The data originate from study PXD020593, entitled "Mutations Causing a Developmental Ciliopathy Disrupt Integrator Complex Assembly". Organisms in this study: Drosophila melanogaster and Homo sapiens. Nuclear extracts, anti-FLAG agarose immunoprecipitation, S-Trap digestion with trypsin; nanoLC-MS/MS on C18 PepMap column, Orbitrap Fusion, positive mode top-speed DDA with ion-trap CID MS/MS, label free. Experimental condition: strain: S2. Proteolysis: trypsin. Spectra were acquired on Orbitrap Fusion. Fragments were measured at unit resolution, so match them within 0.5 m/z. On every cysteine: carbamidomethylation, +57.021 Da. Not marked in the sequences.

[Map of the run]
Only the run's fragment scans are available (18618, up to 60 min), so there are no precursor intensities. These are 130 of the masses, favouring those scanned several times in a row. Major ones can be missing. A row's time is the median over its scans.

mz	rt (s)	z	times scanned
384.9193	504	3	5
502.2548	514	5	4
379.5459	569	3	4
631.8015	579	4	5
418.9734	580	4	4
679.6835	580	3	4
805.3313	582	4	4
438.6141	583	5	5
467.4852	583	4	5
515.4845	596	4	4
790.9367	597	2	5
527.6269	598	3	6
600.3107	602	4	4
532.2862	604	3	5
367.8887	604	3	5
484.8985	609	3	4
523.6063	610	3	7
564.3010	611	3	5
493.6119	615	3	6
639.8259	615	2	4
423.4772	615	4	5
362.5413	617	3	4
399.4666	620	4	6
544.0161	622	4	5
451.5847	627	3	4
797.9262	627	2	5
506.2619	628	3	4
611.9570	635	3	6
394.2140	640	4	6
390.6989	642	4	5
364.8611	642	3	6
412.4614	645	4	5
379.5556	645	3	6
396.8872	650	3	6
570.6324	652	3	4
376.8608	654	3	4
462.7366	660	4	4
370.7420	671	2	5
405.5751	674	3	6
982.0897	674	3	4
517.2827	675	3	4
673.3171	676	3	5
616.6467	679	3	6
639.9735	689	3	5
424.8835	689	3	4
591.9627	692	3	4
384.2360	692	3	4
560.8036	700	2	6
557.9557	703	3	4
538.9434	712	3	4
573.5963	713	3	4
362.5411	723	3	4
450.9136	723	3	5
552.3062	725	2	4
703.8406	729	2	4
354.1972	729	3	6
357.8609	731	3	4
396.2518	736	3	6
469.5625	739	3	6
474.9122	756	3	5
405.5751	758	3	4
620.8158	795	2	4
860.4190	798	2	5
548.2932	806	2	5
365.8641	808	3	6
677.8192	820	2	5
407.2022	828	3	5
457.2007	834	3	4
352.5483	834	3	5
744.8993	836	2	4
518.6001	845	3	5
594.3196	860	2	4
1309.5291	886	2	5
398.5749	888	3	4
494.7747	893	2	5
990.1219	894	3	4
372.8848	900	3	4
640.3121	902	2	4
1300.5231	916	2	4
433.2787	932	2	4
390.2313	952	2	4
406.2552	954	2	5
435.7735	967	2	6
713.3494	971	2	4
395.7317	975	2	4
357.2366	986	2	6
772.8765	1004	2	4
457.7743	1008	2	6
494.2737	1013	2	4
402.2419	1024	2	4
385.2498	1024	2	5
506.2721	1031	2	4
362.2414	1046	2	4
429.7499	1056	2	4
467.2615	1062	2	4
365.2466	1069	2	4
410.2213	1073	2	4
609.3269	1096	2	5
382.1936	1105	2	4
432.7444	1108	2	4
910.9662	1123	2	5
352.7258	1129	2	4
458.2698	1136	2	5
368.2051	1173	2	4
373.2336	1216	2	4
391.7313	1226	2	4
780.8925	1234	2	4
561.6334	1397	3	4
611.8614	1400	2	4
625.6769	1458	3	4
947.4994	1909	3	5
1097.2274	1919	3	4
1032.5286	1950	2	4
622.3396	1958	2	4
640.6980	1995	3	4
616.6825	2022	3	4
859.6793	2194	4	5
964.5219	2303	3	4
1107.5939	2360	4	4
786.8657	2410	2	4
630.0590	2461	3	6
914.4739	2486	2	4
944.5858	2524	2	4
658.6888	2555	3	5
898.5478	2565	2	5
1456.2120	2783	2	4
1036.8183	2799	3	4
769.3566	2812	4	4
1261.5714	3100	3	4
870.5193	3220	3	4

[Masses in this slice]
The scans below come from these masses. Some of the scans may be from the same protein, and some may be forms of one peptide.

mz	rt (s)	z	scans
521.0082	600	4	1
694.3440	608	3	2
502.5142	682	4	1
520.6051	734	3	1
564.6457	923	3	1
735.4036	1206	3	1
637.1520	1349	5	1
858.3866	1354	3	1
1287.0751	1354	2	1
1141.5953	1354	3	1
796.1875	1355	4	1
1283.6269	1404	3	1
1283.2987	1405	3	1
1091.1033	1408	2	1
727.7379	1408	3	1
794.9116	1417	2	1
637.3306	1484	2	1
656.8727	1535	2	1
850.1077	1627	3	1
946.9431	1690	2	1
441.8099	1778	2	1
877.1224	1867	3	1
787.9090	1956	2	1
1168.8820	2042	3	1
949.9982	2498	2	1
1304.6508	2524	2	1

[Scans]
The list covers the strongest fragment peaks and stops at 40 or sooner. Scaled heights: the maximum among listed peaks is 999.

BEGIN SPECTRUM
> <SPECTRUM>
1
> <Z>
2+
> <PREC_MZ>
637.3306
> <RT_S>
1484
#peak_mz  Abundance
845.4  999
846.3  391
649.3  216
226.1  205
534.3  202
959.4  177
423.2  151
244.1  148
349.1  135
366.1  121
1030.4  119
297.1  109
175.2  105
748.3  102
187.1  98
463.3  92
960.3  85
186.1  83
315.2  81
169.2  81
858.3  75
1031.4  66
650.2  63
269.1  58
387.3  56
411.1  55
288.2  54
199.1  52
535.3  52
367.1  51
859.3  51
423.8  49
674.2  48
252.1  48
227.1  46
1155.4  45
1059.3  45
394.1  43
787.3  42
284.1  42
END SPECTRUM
Top hit: ENANPVDFVIR (99%)
Peaks accounted for: 175.2 -> y1, 226.1 -> b2-H2O, 244.1 -> b2, 288.2 -> y2, 297.1 -> b3-H2O, 315.2 -> b3, 387.3 -> y3, 411.1 -> b4-H2O, 423.2 -> y7^2+, 534.3 -> y4, 535.3 -> y4 13C, 649.3 -> y5, 650.2 -> y5 13C, 748.3 -> y6, 845.4 -> y7, 846.3 -> y7 13C, 959.4 -> y8, 960.3 -> y8 13C, 1030.4 -> y9, 1031.4 -> y9 13C

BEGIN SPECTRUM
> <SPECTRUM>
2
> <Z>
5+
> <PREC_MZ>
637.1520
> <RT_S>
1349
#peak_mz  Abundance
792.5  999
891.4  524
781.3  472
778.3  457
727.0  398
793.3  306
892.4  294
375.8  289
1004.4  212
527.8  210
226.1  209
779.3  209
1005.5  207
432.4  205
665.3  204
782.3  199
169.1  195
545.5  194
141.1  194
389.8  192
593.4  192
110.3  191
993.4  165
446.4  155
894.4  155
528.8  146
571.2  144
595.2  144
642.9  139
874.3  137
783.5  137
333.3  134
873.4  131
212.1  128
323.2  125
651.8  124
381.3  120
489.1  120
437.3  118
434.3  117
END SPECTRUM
Top hit: TIGHQQLIIPAGPNSAPPQHMVIPLHTSVK (90%)
Peaks accounted for: 333.3 -> b6^2+ or y3, 389.8 -> b7^2+, 446.4 -> b8^2+, 571.2 -> y5, 651.8 -> y18^3+, 665.3 -> b6, 727.0 -> y21^3+, 778.3 -> b7, 779.3 -> b7 13C, 781.3 -> y7, 782.3 -> y7 13C, 792.5 -> y14^2+, 873.4 -> b8-H2O, 874.3 -> b8-NH3, 891.4 -> b8, 892.4 -> b8 13C, 894.4 -> y8, 993.4 -> y9, 1004.4 -> b9

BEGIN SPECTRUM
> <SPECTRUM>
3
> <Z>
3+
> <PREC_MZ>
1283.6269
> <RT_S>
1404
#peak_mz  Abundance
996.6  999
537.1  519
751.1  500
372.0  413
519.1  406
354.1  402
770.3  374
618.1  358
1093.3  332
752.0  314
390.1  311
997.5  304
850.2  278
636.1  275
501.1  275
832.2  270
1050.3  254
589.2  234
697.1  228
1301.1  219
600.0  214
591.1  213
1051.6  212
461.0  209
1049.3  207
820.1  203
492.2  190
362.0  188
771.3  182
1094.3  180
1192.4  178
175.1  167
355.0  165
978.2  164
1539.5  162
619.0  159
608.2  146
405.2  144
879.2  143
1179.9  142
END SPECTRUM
Top hit: SGSSAFVDVQAPTPQQQQPQQVPHLVGSTQMQQGTR as its M+1 isotope (50%); SGSSAFVDVQ(+0.98)APTPQQQQPQQVPHLVGSTQMQQGTR (10%); SGSSAFVDVQAPTPQQQ(+0.98)QPQQVPHLVGSTQMQQGTR (5%); SGSSAFVDVQAPTPQQQQ(+0.98)PQQVPHLVGSTQMQQGTR (5%)
Peaks accounted for (first sequence): 175.1 -> y1, 362.0 -> a5, 372.0 -> b5-H2O, 390.1 -> b5, 461.0 -> y4, 519.1 -> b6-H2O or y9^2+, 537.1 -> b6, 589.2 -> y5, 608.2 -> a7, 618.1 -> b7-H2O, 619.0 -> b7-H2O 13C, 636.1 -> b7, 751.1 -> b8, 752.0 -> b8 13C, 770.3 -> y14^2+, 832.2 -> b9-H2O, 850.2 -> b9, 978.2 -> b10, 996.6 -> y18^2+, 1049.3 -> b11, 1093.3 -> y10, 1094.3 -> y10 13C, 1179.9 -> y21-NH3^2+ or y21-H2O^2+, 1192.4 -> y11, 1301.1 -> y23^2+, 1539.5 -> y14

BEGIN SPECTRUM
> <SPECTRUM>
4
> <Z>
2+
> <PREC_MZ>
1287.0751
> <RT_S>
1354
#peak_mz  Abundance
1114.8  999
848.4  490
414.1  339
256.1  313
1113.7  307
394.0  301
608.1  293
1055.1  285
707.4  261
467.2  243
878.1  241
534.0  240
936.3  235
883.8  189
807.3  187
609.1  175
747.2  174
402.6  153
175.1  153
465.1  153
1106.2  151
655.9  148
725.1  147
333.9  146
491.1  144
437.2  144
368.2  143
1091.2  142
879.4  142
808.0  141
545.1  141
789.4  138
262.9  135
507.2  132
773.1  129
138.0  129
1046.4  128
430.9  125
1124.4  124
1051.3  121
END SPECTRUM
Top hit: MMMAPASSAPGADGSSTSGATVTGFQR (99%)
Peaks accounted for: 175.1 -> y1, 262.9 -> b2, 394.0 -> b3, 437.2 -> a4, 465.1 -> b4, 507.2 -> y4, 608.1 -> y5, 707.4 -> y6, 789.4 -> b8-H2O, 807.3 -> b8, 848.4 -> y18^2+, 878.1 -> b9, 883.8 -> y19^2+, 936.3 -> y9, 1055.1 -> y23^2+, 1124.4 -> y11

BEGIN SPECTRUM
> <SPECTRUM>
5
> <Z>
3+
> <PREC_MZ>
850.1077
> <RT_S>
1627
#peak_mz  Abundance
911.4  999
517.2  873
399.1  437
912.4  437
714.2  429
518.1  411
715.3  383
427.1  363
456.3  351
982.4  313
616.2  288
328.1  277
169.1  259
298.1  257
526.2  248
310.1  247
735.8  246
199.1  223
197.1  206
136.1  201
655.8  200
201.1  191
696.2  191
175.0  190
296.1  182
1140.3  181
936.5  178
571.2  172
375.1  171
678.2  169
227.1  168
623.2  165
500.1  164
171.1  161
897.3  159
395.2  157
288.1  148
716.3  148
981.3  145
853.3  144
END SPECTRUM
Top hit: TTADEPVPEAEVPTEAPVVVPSVSK (90%)
Peaks accounted for: 175.0 -> a2, 456.3 -> y9^2+, 500.1 -> b5-H2O, 517.2 -> y5, 616.2 -> y6, 655.8 -> y13^2+, 696.2 -> b7-H2O, 714.2 -> b7, 715.3 -> y7, 716.3 -> y7 13C, 911.4 -> y9, 912.4 -> y9 13C, 982.4 -> y10, 1140.3 -> b11

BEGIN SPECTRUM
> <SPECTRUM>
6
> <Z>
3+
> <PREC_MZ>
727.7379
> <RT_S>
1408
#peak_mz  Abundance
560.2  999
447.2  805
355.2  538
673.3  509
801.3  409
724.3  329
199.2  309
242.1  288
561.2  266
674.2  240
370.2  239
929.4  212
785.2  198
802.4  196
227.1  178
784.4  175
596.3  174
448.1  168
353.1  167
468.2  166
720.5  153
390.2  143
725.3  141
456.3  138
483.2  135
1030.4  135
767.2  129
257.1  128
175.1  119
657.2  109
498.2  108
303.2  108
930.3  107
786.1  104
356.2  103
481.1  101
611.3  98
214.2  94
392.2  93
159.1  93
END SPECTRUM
Top hit: IIQLQQPATGTTQQIIGSGAR (99%)
Peaks accounted for: 175.1 -> y1, 199.2 -> a2, 227.1 -> b2, 303.2 -> y3, 355.2 -> b3, 356.2 -> b3 13C, 390.2 -> y4, 447.2 -> y5, 448.1 -> y5 13C, 468.2 -> b4, 560.2 -> y6, 561.2 -> y6 13C, 596.3 -> b5, 673.3 -> y7, 674.2 -> y7 13C, 720.5 -> y15-H2O^2+, 724.3 -> b6, 725.3 -> b6 13C, 784.4 -> y16-H2O^2+ or y8-NH3, 801.3 -> y8, 802.4 -> y8 13C, 929.4 -> y9, 930.3 -> y9 13C, 1030.4 -> y10

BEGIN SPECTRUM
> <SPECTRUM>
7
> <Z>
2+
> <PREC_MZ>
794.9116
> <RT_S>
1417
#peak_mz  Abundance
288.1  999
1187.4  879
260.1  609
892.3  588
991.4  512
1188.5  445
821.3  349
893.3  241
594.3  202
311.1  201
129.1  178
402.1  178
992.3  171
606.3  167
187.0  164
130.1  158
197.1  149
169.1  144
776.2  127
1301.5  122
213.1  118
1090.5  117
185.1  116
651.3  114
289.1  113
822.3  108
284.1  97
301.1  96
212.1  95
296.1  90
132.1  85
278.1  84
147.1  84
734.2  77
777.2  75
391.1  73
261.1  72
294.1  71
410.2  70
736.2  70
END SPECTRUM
Top hit: TWNPVVASQSQLMK (99%)
Peaks accounted for: 147.1 -> y1, 260.1 -> a2, 278.1 -> y2, 288.1 -> b2, 391.1 -> y3, 402.1 -> b3, 594.3 -> y11^2+, 606.3 -> y5, 651.3 -> y12^2+, 734.2 -> y6, 821.3 -> y7, 822.3 -> y7 13C, 892.3 -> y8, 893.3 -> y8 13C, 991.4 -> y9, 992.3 -> y9 13C, 1090.5 -> y10, 1187.4 -> y11, 1188.5 -> y11 13C, 1301.5 -> y12

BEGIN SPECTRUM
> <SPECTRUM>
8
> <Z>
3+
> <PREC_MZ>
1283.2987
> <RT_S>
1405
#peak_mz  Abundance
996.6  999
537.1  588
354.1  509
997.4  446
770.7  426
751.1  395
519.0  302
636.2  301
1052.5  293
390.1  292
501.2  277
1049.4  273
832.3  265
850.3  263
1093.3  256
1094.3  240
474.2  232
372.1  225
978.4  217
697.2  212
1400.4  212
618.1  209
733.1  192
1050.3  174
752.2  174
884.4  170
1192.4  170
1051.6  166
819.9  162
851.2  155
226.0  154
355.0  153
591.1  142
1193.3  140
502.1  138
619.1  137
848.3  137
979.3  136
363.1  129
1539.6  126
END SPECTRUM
Top hit: SGSSAFVDVQAPTPQQQQPQQVPHLVGSTQMQQGTR (90%)
Peaks accounted for: 372.1 -> b5-H2O, 390.1 -> b5, 519.0 -> b6-H2O or y9^2+, 537.1 -> b6, 618.1 -> b7-H2O, 636.2 -> b7, 733.1 -> b8-H2O, 751.1 -> b8, 752.2 -> b8 13C, 819.9 -> y15^2+, 832.3 -> b9-H2O, 848.3 -> y7, 850.3 -> b9, 851.2 -> b9 13C, 884.4 -> y16^2+, 978.4 -> b10, 979.3 -> b10 13C, 996.6 -> y18^2+, 1049.4 -> b11, 1050.3 -> b11 13C, 1051.6 -> y19-H2O^2+, 1093.3 -> y10, 1192.4 -> y11, 1193.3 -> y11 13C, 1400.4 -> y25^2+, 1539.6 -> y14

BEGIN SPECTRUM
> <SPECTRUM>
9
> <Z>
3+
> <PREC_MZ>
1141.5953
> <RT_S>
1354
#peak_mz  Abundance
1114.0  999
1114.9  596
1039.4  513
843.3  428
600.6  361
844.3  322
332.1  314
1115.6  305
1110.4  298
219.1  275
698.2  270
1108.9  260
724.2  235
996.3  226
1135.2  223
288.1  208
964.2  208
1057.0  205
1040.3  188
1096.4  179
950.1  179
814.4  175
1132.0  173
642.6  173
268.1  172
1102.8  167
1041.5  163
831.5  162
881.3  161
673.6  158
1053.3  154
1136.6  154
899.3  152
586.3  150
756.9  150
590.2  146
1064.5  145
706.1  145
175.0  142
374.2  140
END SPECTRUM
Top hit: SMIVTSSSTSTITKPAPAPVAPTSAPVPEQN(+0.98)GVAK (85%)
Peaks accounted for: 219.1 -> b2, 332.1 -> b3, 374.2 -> y4, 698.2 -> y14^2+, 706.1 -> b7, 843.3 -> y8, 881.3 -> b18^2+, 1039.4 -> y10, 1040.3 -> y10 13C, 1064.5 -> y22^2+ or b11-H2O, 1110.4 -> y11, 1114.0 -> b23^2+

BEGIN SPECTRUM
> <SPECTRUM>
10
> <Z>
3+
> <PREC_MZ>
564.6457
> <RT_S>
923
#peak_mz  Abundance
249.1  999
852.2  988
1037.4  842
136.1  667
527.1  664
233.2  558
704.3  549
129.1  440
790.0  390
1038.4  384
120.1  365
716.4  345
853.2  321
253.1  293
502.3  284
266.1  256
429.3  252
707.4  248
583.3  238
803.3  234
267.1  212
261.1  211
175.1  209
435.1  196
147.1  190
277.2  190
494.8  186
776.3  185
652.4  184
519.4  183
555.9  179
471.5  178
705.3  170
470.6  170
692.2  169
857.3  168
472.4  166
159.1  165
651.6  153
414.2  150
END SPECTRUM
Top hit: IFEHKPHVSN(+0.98)IITR (95%)
Peaks accounted for: 120.1 -> immonium F, 175.1 -> y1, 233.2 -> a2, 261.1 -> b2, 435.1 -> y11^3+ or b11^3+, 470.6 -> y8^2+, 494.8 -> b8^2+, 502.3 -> y4, 519.4 -> y9^2+, 527.1 -> b4 or y13^3+, 583.3 -> y10^2+, 651.6 -> y11^2+, 704.3 -> y6, 705.3 -> y6 13C, 707.4 -> y12-H2O^2+, 716.4 -> y12^2+, 790.0 -> y13^2+, 803.3 -> y7, 1037.4 -> y9, 1038.4 -> y9 13C

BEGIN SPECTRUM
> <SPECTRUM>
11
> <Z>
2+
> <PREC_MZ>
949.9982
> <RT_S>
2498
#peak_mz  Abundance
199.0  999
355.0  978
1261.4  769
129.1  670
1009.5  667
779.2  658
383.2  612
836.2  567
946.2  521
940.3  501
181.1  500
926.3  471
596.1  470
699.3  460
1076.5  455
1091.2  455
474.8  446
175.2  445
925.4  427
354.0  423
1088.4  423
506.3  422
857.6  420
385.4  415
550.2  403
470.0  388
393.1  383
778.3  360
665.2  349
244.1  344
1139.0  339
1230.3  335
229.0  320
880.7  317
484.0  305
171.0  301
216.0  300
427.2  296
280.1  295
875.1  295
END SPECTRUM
Top hit: LDLPTVGDYFLDLVYR (99%)
Peaks accounted for: 175.2 -> y1, 229.0 -> b2, 550.2 -> y4, 665.2 -> y5, 778.3 -> y6, 779.2 -> y13^2+, 925.4 -> y7, 1088.4 -> y8

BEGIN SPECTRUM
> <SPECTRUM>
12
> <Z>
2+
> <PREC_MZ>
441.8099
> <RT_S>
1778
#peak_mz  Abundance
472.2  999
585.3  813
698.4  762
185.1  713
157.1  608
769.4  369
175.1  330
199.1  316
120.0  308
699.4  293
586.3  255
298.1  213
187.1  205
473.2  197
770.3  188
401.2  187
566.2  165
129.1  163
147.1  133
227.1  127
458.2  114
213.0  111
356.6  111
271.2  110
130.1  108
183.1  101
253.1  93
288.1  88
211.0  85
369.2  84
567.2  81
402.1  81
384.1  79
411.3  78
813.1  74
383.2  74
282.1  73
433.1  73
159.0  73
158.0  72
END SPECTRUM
Top hit: LALIALLR (99%)
Peaks accounted for: 157.1 -> a2, 175.1 -> y1, 185.1 -> b2, 288.1 -> y2, 298.1 -> b3, 384.1 -> y3-NH3, 401.2 -> y3, 411.3 -> b4, 472.2 -> y4, 473.2 -> y4 13C, 585.3 -> y5, 586.3 -> y5 13C, 698.4 -> y6, 699.4 -> y6 13C, 769.4 -> y7, 770.3 -> y7 13C

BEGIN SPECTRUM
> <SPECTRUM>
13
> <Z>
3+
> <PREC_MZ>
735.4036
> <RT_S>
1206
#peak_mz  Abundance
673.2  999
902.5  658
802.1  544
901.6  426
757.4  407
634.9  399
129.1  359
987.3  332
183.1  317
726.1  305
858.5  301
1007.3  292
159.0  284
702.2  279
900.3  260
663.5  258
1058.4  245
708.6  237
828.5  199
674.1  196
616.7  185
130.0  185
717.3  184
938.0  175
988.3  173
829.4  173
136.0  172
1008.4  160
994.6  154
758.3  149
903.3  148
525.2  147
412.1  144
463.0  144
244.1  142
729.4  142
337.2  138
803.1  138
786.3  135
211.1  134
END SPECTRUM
Top hit: SGANASITVTRPVTQATYLPR as its M+1 isotope (70%)
Peaks accounted for: 136.0 -> immonium Y, 663.5 -> y18^3+, 802.1 -> y14^2+, 828.5 -> b17^2+, 858.5 -> y15^2+, 902.5 -> b10 or y16^2+, 938.0 -> y17^2+, 994.6 -> y18^2+, 1058.4 -> b11 or y20^2+

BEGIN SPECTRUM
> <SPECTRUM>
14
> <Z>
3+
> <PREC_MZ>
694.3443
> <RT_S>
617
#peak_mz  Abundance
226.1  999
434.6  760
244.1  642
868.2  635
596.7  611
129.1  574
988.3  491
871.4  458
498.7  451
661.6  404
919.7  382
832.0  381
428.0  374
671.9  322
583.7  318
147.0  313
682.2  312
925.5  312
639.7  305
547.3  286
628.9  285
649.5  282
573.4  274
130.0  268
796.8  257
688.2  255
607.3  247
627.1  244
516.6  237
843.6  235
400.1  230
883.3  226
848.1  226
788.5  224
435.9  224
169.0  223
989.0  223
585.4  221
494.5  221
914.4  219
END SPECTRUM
Top hit: SDEGNEKEVPKPQEQAAPK (90%)
Peaks accounted for: 129.1 -> y1-H2O, 147.0 -> y1, 226.1 -> y2-H2O, 244.1 -> y2, 434.6 -> y8^2+, 494.5 -> b9^2+, 498.7 -> y9^2+, 547.3 -> y10^2+, 596.7 -> y11^2+, 607.3 -> b11^2+, 627.1 -> y17^3+, 661.6 -> y12^2+, 688.2 -> p-H2O^3+, 868.2 -> y8, 919.7 -> b17^2+, 988.3 -> b9

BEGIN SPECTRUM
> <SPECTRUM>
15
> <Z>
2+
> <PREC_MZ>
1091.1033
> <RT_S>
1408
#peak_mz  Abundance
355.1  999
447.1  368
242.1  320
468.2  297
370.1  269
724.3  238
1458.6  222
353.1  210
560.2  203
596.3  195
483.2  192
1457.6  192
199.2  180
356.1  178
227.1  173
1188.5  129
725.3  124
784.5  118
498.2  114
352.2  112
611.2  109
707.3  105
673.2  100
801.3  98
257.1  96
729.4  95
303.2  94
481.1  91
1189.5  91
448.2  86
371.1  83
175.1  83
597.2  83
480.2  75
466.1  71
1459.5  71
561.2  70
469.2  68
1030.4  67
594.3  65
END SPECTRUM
The same neutral mass as scan 6, in a different charge state and at about the same time. Recurring here: scan 6's b6, y1, y3, y5, y6, y7, y8 and y10.
Top hit: IIQLQQPATGTTQQIIGSGAR (99%)
Peaks accounted for: 175.1 -> y1, 199.2 -> a2, 227.1 -> b2, 303.2 -> y3, 355.1 -> b3, 356.1 -> b3 13C, 447.1 -> y5, 448.2 -> y5 13C, 468.2 -> b4, 469.2 -> b4 13C, 560.2 -> y6, 561.2 -> y6 13C, 596.3 -> b5, 597.2 -> b5 13C, 673.2 -> y7, 707.3 -> b6-NH3, 724.3 -> b6, 725.3 -> b6 13C, 729.4 -> y15^2+, 784.5 -> y16-H2O^2+, 801.3 -> y8, 1030.4 -> y10, 1188.5 -> y12, 1189.5 -> y12 13C, 1457.6 -> y15

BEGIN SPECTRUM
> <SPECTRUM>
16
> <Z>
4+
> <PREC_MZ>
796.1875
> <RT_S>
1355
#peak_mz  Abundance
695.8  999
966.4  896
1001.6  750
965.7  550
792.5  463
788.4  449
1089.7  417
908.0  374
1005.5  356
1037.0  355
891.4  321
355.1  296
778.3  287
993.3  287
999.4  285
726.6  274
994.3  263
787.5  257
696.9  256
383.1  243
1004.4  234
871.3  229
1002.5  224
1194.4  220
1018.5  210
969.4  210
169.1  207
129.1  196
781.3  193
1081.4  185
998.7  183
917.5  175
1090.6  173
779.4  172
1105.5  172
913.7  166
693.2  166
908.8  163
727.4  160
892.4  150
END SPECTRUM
The same neutral mass as scan 2, at another charge and at about the same time. The peaks in common include that scan's b7, b8, b9, y7, y9, y14^2+ and y21^3+.
Top hit: TIGHQQLIIPAGPNSAPPQHMVIPLHTSVK (90%)
Peaks accounted for: 129.1 -> y1-H2O, 726.6 -> y21^3+, 778.3 -> b7, 779.4 -> b7 13C, 781.3 -> y7, 792.5 -> y14^2+, 871.3 -> y16^2+ or b25^3+, 891.4 -> b8, 892.4 -> b8 13C, 993.3 -> y9, 1004.4 -> b9, 1005.5 -> y19^2+, 1089.7 -> y21^2+

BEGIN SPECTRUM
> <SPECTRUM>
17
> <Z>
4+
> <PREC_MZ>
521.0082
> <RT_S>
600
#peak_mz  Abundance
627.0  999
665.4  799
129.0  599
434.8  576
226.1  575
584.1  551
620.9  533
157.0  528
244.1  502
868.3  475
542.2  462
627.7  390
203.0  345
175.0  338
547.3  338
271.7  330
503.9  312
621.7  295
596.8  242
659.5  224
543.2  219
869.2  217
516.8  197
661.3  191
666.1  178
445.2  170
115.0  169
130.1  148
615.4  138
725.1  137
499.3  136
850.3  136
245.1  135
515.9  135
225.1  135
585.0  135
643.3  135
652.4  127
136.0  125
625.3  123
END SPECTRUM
The same neutral mass as scan 14, in a different charge state and at about the same time. The peaks in common include that scan's y2, y8, y8^2+, y10^2+, y11^2+, y12^2+ and y17^3+.
Top hit: SDEGNEKEVPKPQEQAAPK (99%)
Peaks accounted for: 129.0 -> y1-H2O, 175.0 -> a2, 203.0 -> b2, 226.1 -> y2-H2O, 244.1 -> y2, 434.8 -> y8^2+, 445.2 -> b8^2+, 516.8 -> p-H2O^4+, 547.3 -> y10^2+, 584.1 -> y16^3+, 596.8 -> y11^2+, 625.3 -> y6-H2O, 627.0 -> y17^3+, 643.3 -> y6, 652.4 -> y12-H2O^2+, 661.3 -> y12^2+, 665.4 -> y18^3+, 850.3 -> y8-H2O, 868.3 -> y8, 869.2 -> y8 13C

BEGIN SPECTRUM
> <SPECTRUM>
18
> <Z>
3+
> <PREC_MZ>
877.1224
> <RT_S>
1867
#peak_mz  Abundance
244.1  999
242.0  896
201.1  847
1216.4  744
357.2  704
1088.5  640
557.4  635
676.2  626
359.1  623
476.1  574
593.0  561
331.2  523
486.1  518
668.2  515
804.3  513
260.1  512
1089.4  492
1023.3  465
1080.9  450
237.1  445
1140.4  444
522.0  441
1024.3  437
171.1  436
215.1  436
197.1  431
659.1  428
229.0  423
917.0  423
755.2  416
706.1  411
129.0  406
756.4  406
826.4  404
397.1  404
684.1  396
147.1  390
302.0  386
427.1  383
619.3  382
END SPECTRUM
Top hit: STAVASAAVAAAAAAAASGAGNIQAEDLTK (90%)
Peaks accounted for: 129.0 -> y1-H2O, 147.1 -> y1, 242.0 -> b3-H2O, 260.1 -> b3, 359.1 -> b4, 476.1 -> y4, 593.0 -> b15^2+, 619.3 -> b16-H2O^2+, 676.2 -> y6, 804.3 -> y7, 1088.5 -> y10, 1089.4 -> y10 13C, 1216.4 -> y12

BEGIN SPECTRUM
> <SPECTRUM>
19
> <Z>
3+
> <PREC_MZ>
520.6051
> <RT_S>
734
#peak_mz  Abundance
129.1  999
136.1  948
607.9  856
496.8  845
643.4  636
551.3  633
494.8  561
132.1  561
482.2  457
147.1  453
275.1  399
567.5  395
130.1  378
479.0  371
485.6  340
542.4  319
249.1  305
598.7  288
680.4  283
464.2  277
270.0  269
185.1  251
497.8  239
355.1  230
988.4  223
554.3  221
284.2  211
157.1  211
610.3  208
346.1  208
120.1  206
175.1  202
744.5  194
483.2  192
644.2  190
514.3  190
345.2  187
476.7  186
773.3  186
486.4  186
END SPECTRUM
Top hit: NCALLNTYKPTHK (99%)
Peaks accounted for: 129.1 -> y1-H2O, 136.1 -> immonium Y, 147.1 -> y1, 275.1 -> b2, 284.2 -> y2, 346.1 -> b3, 464.2 -> y4-H2O, 482.2 -> y4, 483.2 -> y4 13C, 494.8 -> y8^2+, 551.3 -> y9^2+, 554.3 -> b5-H2O, 598.7 -> y10-H2O^2+, 607.9 -> y10^2+, 610.3 -> y5, 643.4 -> y11^2+, 773.3 -> y6, 988.4 -> y8

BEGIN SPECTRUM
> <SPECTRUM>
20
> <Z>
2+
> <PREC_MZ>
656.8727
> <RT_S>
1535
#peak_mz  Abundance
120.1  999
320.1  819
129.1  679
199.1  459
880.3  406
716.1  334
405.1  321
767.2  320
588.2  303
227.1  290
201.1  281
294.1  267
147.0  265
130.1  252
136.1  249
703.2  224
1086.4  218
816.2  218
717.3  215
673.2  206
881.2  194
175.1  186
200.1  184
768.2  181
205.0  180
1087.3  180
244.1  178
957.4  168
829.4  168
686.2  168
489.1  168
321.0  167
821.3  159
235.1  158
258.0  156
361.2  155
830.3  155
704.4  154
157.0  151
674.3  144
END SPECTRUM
Top hit: LLEQIQVQWR (99%)
Peaks accounted for: 157.0 -> y1-H2O, 175.1 -> y1, 199.1 -> a2, 227.1 -> b2, 361.2 -> y2, 489.1 -> y3, 588.2 -> y4, 716.1 -> y5, 829.4 -> y6, 957.4 -> y7, 1086.4 -> y8, 1087.3 -> y8 13C

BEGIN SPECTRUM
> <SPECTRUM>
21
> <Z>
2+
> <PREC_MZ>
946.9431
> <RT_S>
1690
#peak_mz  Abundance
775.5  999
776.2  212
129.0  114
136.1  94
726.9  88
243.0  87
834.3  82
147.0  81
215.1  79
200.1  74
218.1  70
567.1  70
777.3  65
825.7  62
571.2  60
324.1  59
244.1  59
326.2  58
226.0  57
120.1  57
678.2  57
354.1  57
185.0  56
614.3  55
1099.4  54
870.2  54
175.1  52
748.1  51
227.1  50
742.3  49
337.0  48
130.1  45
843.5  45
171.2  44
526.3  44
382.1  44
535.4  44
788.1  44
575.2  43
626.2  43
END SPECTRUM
Top hit: ELTPPEGADLMTASMMAK (90%)
Peaks accounted for: 129.0 -> y1-H2O, 147.0 -> y1, 200.1 -> y2-H2O, 215.1 -> a2, 218.1 -> y2, 243.0 -> b2, 326.2 -> b3-H2O, 567.1 -> y5, 678.2 -> y13^2+, 726.9 -> y14^2+, 775.5 -> y15^2+, 870.2 -> y8

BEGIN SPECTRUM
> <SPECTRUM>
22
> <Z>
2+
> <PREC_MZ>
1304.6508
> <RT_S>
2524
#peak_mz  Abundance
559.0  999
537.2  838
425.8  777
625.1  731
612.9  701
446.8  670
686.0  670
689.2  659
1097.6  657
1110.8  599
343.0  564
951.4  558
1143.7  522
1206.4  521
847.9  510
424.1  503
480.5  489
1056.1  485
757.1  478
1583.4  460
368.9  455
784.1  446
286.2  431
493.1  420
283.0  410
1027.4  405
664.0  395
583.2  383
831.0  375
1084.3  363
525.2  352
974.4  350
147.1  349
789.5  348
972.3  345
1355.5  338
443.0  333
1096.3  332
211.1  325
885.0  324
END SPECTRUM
Top hit: HNNGGLLVTAATPGVAPNSAPGDANHR (60%)
Peaks accounted for: 689.2 -> b7-NH3, 1206.4 -> y12

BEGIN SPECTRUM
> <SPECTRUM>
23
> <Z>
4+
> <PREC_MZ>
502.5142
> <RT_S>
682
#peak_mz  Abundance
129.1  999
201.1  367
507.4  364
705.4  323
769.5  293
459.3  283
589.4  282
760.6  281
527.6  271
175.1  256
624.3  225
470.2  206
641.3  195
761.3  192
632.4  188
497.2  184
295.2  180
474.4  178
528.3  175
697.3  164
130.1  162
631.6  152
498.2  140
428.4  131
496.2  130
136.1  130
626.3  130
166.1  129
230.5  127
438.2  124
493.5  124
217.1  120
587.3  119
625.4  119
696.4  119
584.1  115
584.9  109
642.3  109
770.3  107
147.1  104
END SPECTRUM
Top hit: LKDIQQNIHNVDEERR (99%)
Peaks accounted for: 175.1 -> y1, 295.2 -> y4^2+, 459.3 -> y7^2+, 470.2 -> b4, 507.4 -> y12-H2O^3+, 584.1 -> y9^2+, 589.4 -> y4, 632.4 -> y15^3+ or y10-H2O^2+, 641.3 -> y10^2+, 705.4 -> y11^2+, 769.5 -> y12^2+

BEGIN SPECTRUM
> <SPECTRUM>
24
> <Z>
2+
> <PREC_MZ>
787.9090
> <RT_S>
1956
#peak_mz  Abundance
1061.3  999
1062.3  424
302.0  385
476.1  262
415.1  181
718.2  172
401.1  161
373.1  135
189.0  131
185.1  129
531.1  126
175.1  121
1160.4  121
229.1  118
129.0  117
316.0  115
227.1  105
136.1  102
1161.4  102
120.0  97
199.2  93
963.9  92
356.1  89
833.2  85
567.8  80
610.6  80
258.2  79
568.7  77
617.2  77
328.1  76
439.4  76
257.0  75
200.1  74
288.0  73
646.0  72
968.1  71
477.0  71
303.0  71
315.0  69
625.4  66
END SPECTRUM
Top hit: GMIIVPMDLEPGFR (99%)
Peaks accounted for: 120.0 -> immonium F, 175.1 -> y1, 189.0 -> b2, 302.0 -> b3, 415.1 -> b4, 476.1 -> y4, 477.0 -> y4 13C, 531.1 -> y9^2+, 718.2 -> y6, 833.2 -> y7, 1061.3 -> y9, 1062.3 -> y9 13C, 1160.4 -> y10, 1161.4 -> y10 13C

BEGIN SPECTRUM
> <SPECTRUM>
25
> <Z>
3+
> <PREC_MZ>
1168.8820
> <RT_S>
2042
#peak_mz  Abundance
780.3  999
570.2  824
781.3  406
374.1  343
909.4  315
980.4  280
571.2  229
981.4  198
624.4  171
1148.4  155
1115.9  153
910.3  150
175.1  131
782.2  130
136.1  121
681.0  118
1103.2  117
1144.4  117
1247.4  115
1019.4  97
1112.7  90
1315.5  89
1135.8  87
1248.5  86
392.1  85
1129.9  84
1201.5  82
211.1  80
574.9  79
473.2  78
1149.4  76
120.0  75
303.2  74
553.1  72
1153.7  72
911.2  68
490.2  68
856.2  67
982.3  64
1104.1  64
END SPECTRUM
Top hit: LPQTATEDYEVLFEDSSYTN(+0.98)GYAEPLPVAQR (40%)
Peaks accounted for: 120.0 -> immonium F, 136.1 -> immonium Y, 175.1 -> y1, 211.1 -> b2, 303.2 -> y2, 374.1 -> y3, 473.2 -> y4, 553.1 -> y5-NH3, 570.2 -> y5, 571.2 -> y5 13C, 624.4 -> b11^2+, 780.3 -> y7, 781.3 -> y7 13C, 856.2 -> b8, 909.4 -> y8, 910.3 -> y8 13C, 980.4 -> y9, 981.4 -> y9 13C, 1019.4 -> b9, 1129.9 -> y20^2+, 1144.4 -> b20-H2O^2+ or b20-NH3^2+, 1148.4 -> b10, 1149.4 -> b10 13C, 1247.4 -> b11, 1248.5 -> b11 13C, 1315.5 -> y12

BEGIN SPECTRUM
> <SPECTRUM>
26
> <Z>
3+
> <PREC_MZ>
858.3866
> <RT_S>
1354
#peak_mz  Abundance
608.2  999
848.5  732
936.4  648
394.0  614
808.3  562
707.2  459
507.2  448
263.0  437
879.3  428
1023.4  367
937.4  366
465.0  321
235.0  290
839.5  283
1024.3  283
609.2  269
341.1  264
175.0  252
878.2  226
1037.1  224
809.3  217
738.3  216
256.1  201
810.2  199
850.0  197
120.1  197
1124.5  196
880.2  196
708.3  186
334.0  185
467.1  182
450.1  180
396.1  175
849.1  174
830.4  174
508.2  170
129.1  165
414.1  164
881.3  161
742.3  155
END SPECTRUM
Same neutral mass as scan 4, in a different charge state and at about the same time. Recurring here: that scan's b9, y1, y4, y5, y6, y9, y11 and y18^2+.
Top hit: MMMAPASSAPGADGSSTSGATVTGFQR (99%)
Peaks accounted for: 120.1 -> immonium F, 175.0 -> y1, 235.0 -> a2, 263.0 -> b2, 394.0 -> b3, 450.1 -> y3, 465.0 -> b4, 507.2 -> y4, 508.2 -> y4 13C, 608.2 -> y5, 609.2 -> y5 13C, 707.2 -> y6, 708.3 -> y6 13C, 808.3 -> y7, 809.3 -> y7 13C, 848.5 -> y18^2+, 878.2 -> b9, 879.3 -> y8, 880.2 -> y8 13C, 936.4 -> y9, 937.4 -> y9 13C, 1023.4 -> y10, 1024.3 -> y10 13C, 1124.5 -> y11

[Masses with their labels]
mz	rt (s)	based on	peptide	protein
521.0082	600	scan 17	SDEGNEKEVPKPQEQAAPK	ens
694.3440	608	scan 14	SDEGNEKEVPKPQEQAAPK	ens
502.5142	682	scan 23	LKDIQQNIHNVDEERR	Sgf29
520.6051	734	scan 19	NCALLNTYKPTHK	Sap130
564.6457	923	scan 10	IFEHKPHVSN(+0.98)IITR	Sap130
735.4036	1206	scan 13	SGANASITVTRPVTQATYLPR as its M+1 isotope (uncertain)	Sap130, if the peptide is right
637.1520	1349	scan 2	TIGHQQLIIPAGPNSAPPQHMVIPLHTSVK	Sap130
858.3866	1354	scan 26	MMMAPASSAPGADGSSTSGATVTGFQR	Sap130
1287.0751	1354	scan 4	MMMAPASSAPGADGSSTSGATVTGFQR	Sap130
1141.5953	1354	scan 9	SMIVTSSSTSTITKPAPAPVAPTSAPVPEQN(+0.98)GVAK	ens
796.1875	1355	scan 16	TIGHQQLIIPAGPNSAPPQHMVIPLHTSVK	Sap130
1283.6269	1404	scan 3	SGSSAFVDVQAPTPQQQQPQQVPHLVGSTQMQQGTR as its M+1 isotope (only a guess)	Sap130, if the peptide is right
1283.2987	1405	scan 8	SGSSAFVDVQAPTPQQQQPQQVPHLVGSTQMQQGTR	Sap130
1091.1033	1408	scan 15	IIQLQQPATGTTQQIIGSGAR	Sap130
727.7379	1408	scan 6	IIQLQQPATGTTQQIIGSGAR	Sap130
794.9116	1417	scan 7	TWNPVVASQSQLMK	Sap130
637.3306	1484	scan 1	ENANPVDFVIR	Sap130
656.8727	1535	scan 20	LLEQIQVQWR	Regulatory protein zeste (Q9W140)
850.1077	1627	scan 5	TTADEPVPEAEVPTEAPVVVPSVSK	ens
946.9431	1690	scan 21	ELTPPEGADLMTASMMAK	ens
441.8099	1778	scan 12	LALIALLR	skd
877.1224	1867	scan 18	STAVASAAVAAAAAAAASGAGNIQAEDLTK	skd
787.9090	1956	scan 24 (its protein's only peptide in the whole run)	GMIIVPMDLEPGFR	RE54151p (Q8SXR5) (rests on one peptide)
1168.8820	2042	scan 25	LPQTATEDYEVLFEDSSYTN(+0.98)GYAEPLPVAQR (only a guess)	Sgf29, if the peptide is right
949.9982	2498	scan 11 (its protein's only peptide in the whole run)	LDLPTVGDYFLDLVYR	Usp7 (rests on one peptide)
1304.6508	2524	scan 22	HNNGGLLVTAATPGVAPNSAPGDANHR (uncertain)	Sap130, if the peptide is right

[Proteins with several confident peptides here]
- Scans 1, 2, 4, 6, 7, 8, 10, 15, 16, 19 and 26: 8 peptides of Sin3A-associated protein 130, isoform A (Sap130, Q9XZ09). These scans cover residues 427-447, 580-620, 709-738, 928-963, 1058-1068, 1072-1084 and 1193-1206 of its 1219 residues. Scans 3, 13 and 22 may belong here too.
- Scans 5, 9, 14, 17 and 21: 4 peptides of Ensconsin, isoform K (ens, M9PE93). These scans cover residues 526-560, 565-589, 631-649 and 662-679 of its 1015 residues.
- Scans 12 and 18: 2 peptides of Mediator of RNA polymerase II transcription subunit 13 (skd, Q7KTX8). These scans cover residues 1008-1037 and 2103-2110 of its 2618 residues.